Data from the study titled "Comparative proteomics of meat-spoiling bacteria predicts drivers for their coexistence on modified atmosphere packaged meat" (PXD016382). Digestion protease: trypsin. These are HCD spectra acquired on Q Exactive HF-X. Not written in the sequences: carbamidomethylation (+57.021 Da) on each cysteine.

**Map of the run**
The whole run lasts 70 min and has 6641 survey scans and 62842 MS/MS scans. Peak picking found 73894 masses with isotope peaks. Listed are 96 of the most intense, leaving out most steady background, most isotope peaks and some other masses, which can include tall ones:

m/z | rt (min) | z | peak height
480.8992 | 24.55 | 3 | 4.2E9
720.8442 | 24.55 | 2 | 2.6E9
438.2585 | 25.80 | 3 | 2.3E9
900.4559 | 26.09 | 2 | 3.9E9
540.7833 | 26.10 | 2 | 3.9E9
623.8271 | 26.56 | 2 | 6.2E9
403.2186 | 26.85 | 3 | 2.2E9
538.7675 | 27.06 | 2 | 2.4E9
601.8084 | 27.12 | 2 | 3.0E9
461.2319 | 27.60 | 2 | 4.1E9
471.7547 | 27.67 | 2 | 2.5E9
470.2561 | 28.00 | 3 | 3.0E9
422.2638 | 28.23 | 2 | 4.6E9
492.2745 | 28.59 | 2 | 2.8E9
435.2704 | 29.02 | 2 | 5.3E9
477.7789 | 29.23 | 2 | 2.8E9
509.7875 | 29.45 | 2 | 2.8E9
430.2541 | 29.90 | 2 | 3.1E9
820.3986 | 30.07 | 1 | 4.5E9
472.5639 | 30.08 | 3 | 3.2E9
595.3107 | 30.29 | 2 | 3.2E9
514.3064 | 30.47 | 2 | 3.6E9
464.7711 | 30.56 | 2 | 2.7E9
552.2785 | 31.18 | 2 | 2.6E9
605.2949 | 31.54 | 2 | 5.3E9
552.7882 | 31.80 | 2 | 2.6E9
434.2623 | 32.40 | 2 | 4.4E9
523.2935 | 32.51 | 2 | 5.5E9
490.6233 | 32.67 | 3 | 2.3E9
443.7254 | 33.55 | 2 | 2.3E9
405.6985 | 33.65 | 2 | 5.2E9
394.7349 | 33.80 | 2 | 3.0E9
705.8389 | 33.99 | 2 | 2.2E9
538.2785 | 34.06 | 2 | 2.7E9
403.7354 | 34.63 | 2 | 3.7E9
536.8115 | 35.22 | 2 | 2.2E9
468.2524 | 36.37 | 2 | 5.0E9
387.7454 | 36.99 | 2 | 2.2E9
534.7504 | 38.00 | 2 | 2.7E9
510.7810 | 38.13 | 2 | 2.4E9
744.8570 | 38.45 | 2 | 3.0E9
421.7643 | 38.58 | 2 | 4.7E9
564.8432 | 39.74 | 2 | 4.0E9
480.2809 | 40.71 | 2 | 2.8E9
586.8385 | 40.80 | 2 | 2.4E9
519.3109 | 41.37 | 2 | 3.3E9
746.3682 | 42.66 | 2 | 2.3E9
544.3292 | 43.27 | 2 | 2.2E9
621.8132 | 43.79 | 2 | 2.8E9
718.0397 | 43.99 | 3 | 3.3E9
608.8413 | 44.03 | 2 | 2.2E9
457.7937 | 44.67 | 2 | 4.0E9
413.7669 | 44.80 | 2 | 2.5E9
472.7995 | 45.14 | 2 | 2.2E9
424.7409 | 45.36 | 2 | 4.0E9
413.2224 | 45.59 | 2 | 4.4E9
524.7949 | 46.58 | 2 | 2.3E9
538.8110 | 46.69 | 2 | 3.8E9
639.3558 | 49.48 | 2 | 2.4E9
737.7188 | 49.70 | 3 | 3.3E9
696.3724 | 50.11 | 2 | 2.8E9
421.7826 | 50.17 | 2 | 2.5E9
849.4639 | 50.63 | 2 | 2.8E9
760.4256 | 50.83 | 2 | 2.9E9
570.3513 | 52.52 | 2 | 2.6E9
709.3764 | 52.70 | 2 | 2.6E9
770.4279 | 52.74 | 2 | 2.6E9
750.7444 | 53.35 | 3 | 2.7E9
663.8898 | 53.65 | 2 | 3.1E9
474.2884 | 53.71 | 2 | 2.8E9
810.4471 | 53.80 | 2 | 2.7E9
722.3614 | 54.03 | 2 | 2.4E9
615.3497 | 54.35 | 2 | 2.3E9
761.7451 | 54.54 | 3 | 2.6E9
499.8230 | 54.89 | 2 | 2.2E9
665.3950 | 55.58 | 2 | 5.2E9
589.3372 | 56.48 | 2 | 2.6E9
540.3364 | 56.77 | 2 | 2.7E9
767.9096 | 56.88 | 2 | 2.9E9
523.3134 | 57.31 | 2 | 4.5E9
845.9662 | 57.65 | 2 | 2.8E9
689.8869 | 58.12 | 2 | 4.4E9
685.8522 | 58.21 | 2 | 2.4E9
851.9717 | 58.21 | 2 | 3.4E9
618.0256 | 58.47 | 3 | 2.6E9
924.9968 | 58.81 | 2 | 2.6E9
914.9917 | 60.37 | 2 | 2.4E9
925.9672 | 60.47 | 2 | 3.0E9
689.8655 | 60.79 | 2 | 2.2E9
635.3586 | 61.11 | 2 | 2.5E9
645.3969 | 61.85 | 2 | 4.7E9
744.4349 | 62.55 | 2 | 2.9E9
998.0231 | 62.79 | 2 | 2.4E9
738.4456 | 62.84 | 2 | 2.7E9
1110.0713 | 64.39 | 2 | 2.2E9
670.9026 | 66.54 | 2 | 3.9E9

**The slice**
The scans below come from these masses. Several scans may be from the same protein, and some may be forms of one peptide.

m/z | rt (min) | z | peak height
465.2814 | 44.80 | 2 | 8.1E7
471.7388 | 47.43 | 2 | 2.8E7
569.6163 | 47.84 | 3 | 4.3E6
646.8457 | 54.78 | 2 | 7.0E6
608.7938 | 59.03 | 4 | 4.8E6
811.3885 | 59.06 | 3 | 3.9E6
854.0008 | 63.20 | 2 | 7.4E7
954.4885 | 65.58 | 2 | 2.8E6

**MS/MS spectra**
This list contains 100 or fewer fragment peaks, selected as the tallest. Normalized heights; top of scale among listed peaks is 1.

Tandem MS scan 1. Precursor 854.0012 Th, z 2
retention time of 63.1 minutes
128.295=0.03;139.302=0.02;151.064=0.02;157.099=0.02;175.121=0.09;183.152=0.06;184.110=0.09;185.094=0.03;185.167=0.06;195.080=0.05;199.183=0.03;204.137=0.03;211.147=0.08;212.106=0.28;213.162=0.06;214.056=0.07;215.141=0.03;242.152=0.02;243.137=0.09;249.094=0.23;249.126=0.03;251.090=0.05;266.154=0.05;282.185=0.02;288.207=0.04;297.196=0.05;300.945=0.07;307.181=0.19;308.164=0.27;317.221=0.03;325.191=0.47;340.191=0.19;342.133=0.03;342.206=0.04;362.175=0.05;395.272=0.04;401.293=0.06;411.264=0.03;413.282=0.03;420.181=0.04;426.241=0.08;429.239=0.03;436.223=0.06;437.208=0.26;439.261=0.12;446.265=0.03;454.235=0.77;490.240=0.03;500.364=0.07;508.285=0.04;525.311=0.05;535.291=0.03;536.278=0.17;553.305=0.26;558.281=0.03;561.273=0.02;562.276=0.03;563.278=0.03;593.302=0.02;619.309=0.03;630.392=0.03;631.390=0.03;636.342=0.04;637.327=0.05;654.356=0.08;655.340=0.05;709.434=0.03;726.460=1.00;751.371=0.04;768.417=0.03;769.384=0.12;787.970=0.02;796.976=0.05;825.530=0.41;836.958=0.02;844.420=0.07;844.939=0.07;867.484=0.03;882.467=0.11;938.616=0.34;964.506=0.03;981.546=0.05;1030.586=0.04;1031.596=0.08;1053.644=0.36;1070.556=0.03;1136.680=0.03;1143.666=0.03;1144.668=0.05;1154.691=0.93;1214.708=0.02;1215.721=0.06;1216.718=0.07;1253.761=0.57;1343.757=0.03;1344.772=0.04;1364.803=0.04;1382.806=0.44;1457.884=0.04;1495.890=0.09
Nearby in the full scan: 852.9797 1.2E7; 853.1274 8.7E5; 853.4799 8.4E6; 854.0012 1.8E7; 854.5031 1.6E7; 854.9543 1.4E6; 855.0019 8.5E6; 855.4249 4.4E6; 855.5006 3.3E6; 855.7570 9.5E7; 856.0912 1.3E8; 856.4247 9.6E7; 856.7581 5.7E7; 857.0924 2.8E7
Identified fragments: 175.12 -> y1, 288.21 -> y2, 401.29 -> y3, 500.36 -> y4, 726.46 -> y6, 825.53 -> y7, 938.62 -> y8, 1053.64 -> y9, 1154.69 -> y10, 1253.76 -> y11, 1382.81 -> y12, 1495.89 -> y13, 796.98 -> y14^2, 212.11 -> b2, 325.19 -> b3, 454.24 -> b4, 553.31 -> b5, 654.36 -> b6, 769.38 -> b7, 882.47 -> b8, 981.55 -> b9, 709.43 -> y6-NH3, 1136.68 -> y10-H2O, 1364.80 -> y12-H2O, 787.97 -> y14-H2O^2, 195.08 -> b2-NH3, 307.18 -> b3-H2O, 308.16 -> b3-NH3, 436.22 -> b4-H2O, 437.21 -> b4-NH3, 535.29 -> b5-H2O, 536.28 -> b5-NH3, 636.34 -> b6-H2O, 637.33 -> b6-NH3, 751.37 -> b7-H2O, 964.51 -> b9-NH3, 184.11 -> a2, 297.20 -> a3, 426.24 -> a4, 525.31 -> a5, 183.15 -> internal PL-CO, 185.17 -> internal LV-CO, 211.15 -> internal PL, 213.16 -> internal LV, 215.14 -> internal LE-CO, 243.14 -> internal LE, 340.19 -> internal PLE, 342.21 -> internal LEV, 429.24 -> internal VTDL, 439.26 -> internal PLEV, 655.34 -> internal PLEVTD
ID: NPLEVTDLVPEVIIR - 0.99
Looks chimeric with: TM[Oxidation]IQAITDALALELGK (2+, m/z 852.48): 204.14 -> y2, 249.09 -> b2, 317.22 -> y3, 446.27 -> y4, 490.24 -> b4, 561.27 -> b5, 630.39 -> y6, 1030.59 -> y10, 1214.71 -> y12

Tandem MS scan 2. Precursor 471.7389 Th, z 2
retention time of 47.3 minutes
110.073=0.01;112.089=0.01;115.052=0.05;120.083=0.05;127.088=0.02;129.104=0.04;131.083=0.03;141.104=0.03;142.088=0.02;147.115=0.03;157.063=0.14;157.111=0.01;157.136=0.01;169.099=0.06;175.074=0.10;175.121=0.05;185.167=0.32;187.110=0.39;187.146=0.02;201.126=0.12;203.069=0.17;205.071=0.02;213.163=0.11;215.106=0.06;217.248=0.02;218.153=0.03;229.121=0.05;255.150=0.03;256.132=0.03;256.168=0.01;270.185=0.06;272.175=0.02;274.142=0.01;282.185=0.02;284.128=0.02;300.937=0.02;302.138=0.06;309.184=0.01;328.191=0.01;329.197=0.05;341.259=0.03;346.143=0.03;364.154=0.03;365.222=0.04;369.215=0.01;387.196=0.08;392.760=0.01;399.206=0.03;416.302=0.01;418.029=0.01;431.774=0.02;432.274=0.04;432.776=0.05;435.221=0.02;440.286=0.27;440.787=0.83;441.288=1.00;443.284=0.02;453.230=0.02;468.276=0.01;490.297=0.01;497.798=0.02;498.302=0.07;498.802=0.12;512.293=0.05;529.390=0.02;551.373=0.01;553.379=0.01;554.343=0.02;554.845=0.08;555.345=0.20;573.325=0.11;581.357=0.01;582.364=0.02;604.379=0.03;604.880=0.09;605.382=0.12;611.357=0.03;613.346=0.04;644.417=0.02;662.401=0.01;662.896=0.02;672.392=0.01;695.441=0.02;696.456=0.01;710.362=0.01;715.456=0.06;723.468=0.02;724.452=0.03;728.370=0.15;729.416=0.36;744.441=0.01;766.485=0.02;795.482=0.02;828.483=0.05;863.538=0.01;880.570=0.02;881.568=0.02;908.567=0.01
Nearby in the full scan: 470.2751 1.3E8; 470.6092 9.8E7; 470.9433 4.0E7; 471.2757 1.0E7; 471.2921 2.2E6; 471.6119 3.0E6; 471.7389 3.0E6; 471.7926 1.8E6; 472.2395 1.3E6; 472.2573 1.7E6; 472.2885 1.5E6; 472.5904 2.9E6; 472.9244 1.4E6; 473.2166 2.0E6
Identified fragments: 147.12 -> y1, 218.15 -> y2, 365.22 -> y3, 512.29 -> y4, 613.35 -> y5, 728.37 -> y6, 215.11 -> b2, 129.10 -> y1-H2O, 201.13 -> y2-NH3, 710.36 -> y6-H2O, 187.11 -> a2, 302.14 -> a3, 120.08 -> imm(F)
ID: DVDTFFAK - 0.99
Looks chimeric with: IVGVMGIPR (2+, m/z 471.29): 175.12 -> y1, 213.16 -> b2, 270.19 -> b3, 272.18 -> y2, 573.33 -> y5, 672.39 -> y6, 729.42 -> y7, 828.48 -> y8

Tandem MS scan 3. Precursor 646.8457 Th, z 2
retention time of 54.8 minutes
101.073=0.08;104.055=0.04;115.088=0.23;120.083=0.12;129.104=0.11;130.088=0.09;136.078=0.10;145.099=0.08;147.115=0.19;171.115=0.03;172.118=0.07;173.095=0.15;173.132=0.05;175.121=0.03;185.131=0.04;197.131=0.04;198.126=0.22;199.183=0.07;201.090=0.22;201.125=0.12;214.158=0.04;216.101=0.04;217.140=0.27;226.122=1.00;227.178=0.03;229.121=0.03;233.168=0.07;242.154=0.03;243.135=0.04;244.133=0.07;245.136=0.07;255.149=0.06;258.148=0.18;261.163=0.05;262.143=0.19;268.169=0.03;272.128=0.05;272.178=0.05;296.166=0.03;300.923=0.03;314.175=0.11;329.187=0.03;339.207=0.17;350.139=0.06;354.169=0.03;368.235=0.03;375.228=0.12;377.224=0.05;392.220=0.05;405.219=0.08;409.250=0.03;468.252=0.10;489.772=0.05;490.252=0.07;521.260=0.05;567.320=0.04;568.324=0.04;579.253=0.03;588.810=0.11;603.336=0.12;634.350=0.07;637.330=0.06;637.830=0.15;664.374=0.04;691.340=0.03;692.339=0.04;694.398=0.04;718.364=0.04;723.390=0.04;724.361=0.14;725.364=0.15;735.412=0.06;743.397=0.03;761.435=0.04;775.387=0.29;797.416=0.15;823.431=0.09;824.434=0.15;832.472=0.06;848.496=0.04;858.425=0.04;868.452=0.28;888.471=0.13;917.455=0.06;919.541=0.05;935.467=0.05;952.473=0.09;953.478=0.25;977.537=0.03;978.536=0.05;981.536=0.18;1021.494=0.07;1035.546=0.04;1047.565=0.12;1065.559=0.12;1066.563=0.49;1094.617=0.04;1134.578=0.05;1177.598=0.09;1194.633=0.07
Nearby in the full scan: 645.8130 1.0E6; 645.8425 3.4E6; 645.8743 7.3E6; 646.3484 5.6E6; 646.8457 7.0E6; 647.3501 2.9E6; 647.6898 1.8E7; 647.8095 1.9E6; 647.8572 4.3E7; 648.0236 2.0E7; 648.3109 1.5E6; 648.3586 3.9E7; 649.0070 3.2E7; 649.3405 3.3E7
Identified fragments: 175.12 -> y1, 603.34 -> y5, 718.36 -> y6, 775.39 -> y7, 888.47 -> y8, 1035.55 -> y9, 258.15 -> b3, 405.22 -> b4, 368.24 -> y3-NH3, 377.22 -> a4, 104.06 -> imm(M), 120.08 -> imm(F)
ID: SGLFIGN[Deamidated]SMPIR - 0.90

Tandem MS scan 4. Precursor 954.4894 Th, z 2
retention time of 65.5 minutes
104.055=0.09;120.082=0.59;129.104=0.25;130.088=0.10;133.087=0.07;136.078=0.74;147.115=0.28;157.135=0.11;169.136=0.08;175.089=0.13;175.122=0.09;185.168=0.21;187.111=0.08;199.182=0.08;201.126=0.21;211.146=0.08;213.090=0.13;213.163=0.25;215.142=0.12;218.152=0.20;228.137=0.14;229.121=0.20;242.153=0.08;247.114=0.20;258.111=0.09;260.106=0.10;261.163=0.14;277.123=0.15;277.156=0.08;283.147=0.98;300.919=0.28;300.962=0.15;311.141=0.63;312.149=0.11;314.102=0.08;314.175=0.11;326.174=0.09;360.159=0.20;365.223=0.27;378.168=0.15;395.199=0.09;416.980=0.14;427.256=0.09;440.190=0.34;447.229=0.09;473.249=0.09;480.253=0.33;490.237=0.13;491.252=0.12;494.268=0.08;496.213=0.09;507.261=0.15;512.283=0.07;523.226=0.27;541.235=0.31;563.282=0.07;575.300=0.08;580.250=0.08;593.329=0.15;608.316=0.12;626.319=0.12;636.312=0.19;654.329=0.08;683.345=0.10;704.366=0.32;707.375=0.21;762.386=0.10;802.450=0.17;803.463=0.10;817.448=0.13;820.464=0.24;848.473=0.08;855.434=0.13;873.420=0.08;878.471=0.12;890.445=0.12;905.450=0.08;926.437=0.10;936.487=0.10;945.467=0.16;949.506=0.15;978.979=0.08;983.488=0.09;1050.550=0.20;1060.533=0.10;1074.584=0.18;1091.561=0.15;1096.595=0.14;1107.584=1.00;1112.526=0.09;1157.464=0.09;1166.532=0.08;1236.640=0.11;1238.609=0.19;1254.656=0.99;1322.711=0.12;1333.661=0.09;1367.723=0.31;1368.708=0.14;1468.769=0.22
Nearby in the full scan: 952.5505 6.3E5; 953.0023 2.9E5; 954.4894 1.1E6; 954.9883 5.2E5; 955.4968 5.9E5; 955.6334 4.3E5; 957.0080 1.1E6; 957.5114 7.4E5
Identified fragments: 147.12 -> y1, 218.15 -> y2, 365.22 -> y3, 480.25 -> y4, 593.33 -> y5, 707.38 -> y6, 820.46 -> y7, 949.51 -> y8, 1050.55 -> y9, 1107.58 -> y10, 1254.66 -> y11, 1367.72 -> y12, 1468.77 -> y13, 311.14 -> b2, 440.19 -> b3, 541.24 -> b4, 654.33 -> b5, 129.10 -> y1-H2O, 130.09 -> y1-NH3, 201.13 -> y2-NH3, 802.45 -> y7-H2O, 1236.64 -> y11-H2O, 523.23 -> b4-H2O, 636.31 -> b5-H2O, 283.15 -> a2, 945.47 -> precursor-H2O^2, 215.14 -> internal TL, 228.14 -> internal LN, 229.12 -> internal LD, 261.16 -> internal LF, 277.12 -> internal FE, 360.16 -> internal FET-H2O, 378.17 -> internal FET, 447.23 -> internal LDFA, 490.24 -> internal NLDF, 491.25 -> internal FETL, 120.08 -> imm(F), 136.08 -> imm(Y)
ID: YFETLFGTELNLDFAK - 0.99

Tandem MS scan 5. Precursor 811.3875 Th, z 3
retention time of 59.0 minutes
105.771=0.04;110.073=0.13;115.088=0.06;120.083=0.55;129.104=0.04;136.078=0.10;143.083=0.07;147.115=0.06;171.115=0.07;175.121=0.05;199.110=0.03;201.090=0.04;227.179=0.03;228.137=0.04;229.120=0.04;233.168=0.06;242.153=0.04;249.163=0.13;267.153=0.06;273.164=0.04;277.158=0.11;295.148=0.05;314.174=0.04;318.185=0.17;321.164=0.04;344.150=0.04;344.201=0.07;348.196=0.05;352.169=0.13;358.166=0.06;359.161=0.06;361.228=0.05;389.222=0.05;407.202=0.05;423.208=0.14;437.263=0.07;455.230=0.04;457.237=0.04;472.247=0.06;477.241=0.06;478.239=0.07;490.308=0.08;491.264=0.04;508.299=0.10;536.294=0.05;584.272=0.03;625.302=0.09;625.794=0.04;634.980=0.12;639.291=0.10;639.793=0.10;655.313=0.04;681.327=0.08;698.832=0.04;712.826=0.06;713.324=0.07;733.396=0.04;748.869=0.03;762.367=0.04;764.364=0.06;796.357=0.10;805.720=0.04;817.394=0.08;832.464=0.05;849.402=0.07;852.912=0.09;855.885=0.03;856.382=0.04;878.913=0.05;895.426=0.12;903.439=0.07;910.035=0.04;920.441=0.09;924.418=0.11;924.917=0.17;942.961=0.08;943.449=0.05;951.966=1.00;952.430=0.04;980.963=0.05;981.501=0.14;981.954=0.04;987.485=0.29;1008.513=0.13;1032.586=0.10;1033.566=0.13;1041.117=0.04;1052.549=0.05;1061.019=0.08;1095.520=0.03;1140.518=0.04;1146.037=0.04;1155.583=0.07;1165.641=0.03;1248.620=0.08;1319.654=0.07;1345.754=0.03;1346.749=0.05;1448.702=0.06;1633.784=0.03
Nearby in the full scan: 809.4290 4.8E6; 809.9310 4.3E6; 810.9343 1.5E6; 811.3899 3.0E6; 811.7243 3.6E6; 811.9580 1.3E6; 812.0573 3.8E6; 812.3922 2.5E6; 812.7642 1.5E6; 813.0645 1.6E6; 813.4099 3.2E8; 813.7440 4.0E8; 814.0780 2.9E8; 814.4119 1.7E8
Identified fragments: 175.12 -> y1, 681.33 -> y5, 796.36 -> y6, 895.43 -> y7, 1008.51 -> y8, 1155.58 -> y9, 855.89 -> y13^2, 924.42 -> y14^2, 980.96 -> y15^2, 143.08 -> b2, 359.16 -> b4, 472.25 -> b5, 1140.52 -> b10, 639.29 -> b11^2, 712.83 -> b12^2, 115.09 -> a2, 805.72 -> precursor-NH3^3, 344.15 -> internal VDE, 457.24 -> internal LVDE, 110.07 -> imm(H), 120.08 -> imm(F), 639.79 -> b11^2 M+1, 713.32 -> b12^2 M+1, 856.38 -> y13^2 M+1, 924.92 -> y14^2 M+1
ID: AATDLIHCEEHFLVDEFTER - 0.99
Looks chimeric with: YLAEISLVDQPFVK (2+, m/z 811.46): 147.12 -> y1, 277.16 -> b2, 348.20 -> b3, 477.24 -> b4, 490.31 -> y4, 733.40 -> y6, 832.46 -> y7, 1032.59 -> y9, 1345.75 -> y12

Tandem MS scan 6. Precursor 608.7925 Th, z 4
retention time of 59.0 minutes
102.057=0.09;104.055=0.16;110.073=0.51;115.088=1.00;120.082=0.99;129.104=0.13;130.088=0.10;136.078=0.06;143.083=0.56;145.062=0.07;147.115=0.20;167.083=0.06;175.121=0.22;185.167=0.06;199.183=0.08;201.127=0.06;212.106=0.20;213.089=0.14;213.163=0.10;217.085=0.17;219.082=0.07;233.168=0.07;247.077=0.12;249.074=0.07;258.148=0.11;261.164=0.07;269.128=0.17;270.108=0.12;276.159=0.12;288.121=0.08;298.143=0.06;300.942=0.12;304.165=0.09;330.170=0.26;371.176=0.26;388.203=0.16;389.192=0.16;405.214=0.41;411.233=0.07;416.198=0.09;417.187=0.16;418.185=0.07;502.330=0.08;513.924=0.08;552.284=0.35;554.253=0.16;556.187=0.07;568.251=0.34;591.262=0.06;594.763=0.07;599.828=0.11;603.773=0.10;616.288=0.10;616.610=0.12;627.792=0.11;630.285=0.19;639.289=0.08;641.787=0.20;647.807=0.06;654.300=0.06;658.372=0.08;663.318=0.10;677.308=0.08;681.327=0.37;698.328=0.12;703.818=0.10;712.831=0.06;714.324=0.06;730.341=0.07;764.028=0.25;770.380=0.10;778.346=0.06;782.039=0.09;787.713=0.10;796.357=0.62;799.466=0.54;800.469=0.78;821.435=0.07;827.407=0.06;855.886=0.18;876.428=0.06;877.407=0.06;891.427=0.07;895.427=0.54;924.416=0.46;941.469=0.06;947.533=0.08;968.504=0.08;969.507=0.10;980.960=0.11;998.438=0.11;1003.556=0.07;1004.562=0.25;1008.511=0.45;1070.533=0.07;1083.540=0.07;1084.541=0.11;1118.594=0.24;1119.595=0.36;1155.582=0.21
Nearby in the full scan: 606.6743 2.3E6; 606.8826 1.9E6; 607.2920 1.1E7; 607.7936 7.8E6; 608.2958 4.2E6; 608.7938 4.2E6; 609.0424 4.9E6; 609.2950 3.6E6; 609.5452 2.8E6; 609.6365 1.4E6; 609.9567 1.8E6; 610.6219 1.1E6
Same neutral mass as scan 5, at another charge and at about the same time. Shared peaks include scan 5's y5, y6, y7, y8, y9, y13^2, y14^2 and y15^2.
Identified fragments: 175.12 -> y1, 304.17 -> y2, 405.21 -> y3, 552.28 -> y4, 681.33 -> y5, 796.36 -> y6, 895.43 -> y7, 1008.51 -> y8, 1155.58 -> y9, 855.89 -> y13^2, 924.42 -> y14^2, 616.61 -> y14^3, 980.96 -> y15^2, 730.34 -> y17^3, 764.03 -> y18^3, 787.71 -> y19^3, 143.08 -> b2, 639.29 -> b11^2, 712.83 -> b12^2, 663.32 -> y5-H2O, 778.35 -> y6-H2O, 877.41 -> y7-H2O, 630.29 -> b11-H2O^2, 703.82 -> b12-H2O^2, 115.09 -> a2, 185.17 -> internal LV-CO, 213.16 -> internal LV, 217.09 -> internal TD, 233.17 -> internal FL-CO, 261.16 -> internal FL, 288.12 -> internal ATD, 330.17 -> internal TDL, 556.19 -> internal HCEE, 102.06 -> imm(E), 110.07 -> imm(H), 120.08 -> imm(F)
ID: AATDLIHCEEHFLVDEFTER - 0.99

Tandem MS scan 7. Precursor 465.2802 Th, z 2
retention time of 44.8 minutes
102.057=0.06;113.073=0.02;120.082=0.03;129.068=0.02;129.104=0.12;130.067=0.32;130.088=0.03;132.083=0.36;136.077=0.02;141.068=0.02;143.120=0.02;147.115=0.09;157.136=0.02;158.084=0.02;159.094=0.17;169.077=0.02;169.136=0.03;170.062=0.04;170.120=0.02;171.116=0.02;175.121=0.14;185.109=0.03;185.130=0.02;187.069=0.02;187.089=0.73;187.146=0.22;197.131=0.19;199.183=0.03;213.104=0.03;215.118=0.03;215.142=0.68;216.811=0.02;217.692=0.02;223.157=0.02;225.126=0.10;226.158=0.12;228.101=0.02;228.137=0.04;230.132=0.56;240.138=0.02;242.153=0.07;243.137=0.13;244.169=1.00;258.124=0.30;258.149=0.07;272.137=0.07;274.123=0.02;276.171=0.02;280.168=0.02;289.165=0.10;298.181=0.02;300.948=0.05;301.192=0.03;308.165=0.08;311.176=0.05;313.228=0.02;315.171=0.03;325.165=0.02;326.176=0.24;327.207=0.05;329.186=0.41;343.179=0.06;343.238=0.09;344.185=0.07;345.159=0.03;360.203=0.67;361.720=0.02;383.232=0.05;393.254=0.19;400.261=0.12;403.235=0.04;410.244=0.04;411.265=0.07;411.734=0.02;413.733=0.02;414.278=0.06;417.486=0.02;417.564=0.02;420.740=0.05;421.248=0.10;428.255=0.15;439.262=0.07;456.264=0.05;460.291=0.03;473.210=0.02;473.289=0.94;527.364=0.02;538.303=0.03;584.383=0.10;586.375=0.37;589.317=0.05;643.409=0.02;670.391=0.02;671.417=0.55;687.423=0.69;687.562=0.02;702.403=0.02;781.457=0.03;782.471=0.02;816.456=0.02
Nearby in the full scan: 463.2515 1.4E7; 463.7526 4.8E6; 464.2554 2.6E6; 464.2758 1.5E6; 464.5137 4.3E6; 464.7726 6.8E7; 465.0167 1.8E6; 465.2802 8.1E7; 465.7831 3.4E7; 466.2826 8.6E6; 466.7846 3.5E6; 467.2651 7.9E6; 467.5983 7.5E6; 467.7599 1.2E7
Identified fragments: 175.12 -> y1, 289.17 -> y2, 360.20 -> y3, 473.29 -> y4, 586.38 -> y5, 687.42 -> y6, 243.14 -> b2, 344.19 -> b3, 272.14 -> y2-NH3, 343.18 -> y3-NH3, 456.26 -> y4-NH3, 670.39 -> y6-NH3, 225.13 -> b2-H2O, 326.18 -> b3-H2O, 439.26 -> b4-H2O, 102.06 -> a1, 215.14 -> a2
ID: ELTLLANR - 0.99
Looks chimeric with: AWSGLAVPK (2+, m/z 464.77): 147.12 -> y1, 244.17 -> y2, 343.24 -> y3, 345.16 -> b3, 414.28 -> y4, 527.36 -> y5, 584.38 -> y6, 671.42 -> y7

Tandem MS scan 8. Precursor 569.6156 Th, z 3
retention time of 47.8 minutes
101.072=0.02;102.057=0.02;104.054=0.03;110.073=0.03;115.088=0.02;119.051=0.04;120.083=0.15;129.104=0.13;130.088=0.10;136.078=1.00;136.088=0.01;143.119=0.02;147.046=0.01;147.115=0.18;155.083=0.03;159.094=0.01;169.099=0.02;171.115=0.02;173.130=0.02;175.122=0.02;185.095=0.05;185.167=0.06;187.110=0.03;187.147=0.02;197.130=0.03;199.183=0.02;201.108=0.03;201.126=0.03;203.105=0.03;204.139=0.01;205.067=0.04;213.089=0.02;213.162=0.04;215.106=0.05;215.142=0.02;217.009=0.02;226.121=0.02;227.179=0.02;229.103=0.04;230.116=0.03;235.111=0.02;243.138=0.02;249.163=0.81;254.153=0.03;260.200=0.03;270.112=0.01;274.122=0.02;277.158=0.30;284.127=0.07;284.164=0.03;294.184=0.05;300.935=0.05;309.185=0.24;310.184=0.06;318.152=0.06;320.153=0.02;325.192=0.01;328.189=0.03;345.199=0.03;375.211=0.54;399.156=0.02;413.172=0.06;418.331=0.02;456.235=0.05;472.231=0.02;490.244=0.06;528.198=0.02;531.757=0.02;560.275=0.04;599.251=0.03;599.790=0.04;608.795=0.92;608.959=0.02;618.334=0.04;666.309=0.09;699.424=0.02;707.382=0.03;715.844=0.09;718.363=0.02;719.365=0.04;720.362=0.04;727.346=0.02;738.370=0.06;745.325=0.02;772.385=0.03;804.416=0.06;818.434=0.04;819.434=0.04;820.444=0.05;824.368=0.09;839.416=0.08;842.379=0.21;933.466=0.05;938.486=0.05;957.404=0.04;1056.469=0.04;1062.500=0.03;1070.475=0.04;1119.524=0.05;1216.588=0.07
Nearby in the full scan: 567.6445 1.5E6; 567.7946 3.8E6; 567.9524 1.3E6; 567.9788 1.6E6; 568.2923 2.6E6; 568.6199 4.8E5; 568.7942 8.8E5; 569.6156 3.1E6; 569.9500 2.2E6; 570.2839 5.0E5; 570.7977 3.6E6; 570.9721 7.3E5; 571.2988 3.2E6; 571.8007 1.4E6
Identified fragments: 147.12 -> y1, 375.21 -> y3, 490.24 -> y4, 618.33 -> y5, 804.42 -> y6, 933.47 -> y7, 1062.50 -> y8, 531.76 -> y8^2, 1119.52 -> y9, 1216.59 -> y10, 608.80 -> y10^2, 666.31 -> y11^2, 715.84 -> y12^2, 772.39 -> y13^2, 277.16 -> b2, 129.10 -> y1-H2O, 130.09 -> y1-NH3, 472.23 -> y4-H2O, 599.79 -> y10-H2O^2, 249.16 -> a2, 155.08 -> internal PG, 185.10 -> internal DP-CO, 185.17 -> internal LV-CO, 187.11 -> internal VD-CO, 201.11 -> internal PM-CO, 213.09 -> internal DP, 213.16 -> internal LV, 215.11 -> internal VD, 229.10 -> internal PM, 270.11 -> internal DPG, 284.13 -> internal PGE, 328.19 -> internal LVD, 399.16 -> internal DPGE, 413.17 -> internal PGEE, 599.25 -> internal PGEEW, 727.35 -> internal PGEEWK, 102.06 -> imm(E), 104.05 -> imm(M), 136.08 -> imm(Y), 159.09 -> imm(W)
ID: YLVDPGEEWKDPMK - 0.99

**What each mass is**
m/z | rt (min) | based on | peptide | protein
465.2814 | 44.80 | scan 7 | ELTLLANR | menD
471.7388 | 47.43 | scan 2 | DVDTFFAK | menD
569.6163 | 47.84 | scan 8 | YLVDPGEEWKDPMK | menD
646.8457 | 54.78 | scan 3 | SGLFIGN[Deamidated]SMPIR | menD
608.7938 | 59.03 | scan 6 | AATDLIHCEEHFLVDEFTER | menD
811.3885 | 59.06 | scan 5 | AATDLIHCEEHFLVDEFTER | menD
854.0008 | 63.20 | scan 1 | NPLEVTDLVPEVIIR | menD
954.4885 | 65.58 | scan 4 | YFETLFGTELNLDFAK | menD

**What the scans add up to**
- Scans 1, 2, 3, 4, 5, 6, 7 and 8: 7 peptides of 2-succinyl-5-enolpyruvyl-6-hydroxy-3-cyclohexene-1-carboxylate synthase (menD, A0AAW9JUB2). These scans cover residues 278-292, 315-348, 399-418, 422-429 and 501-516 of its 579 residues.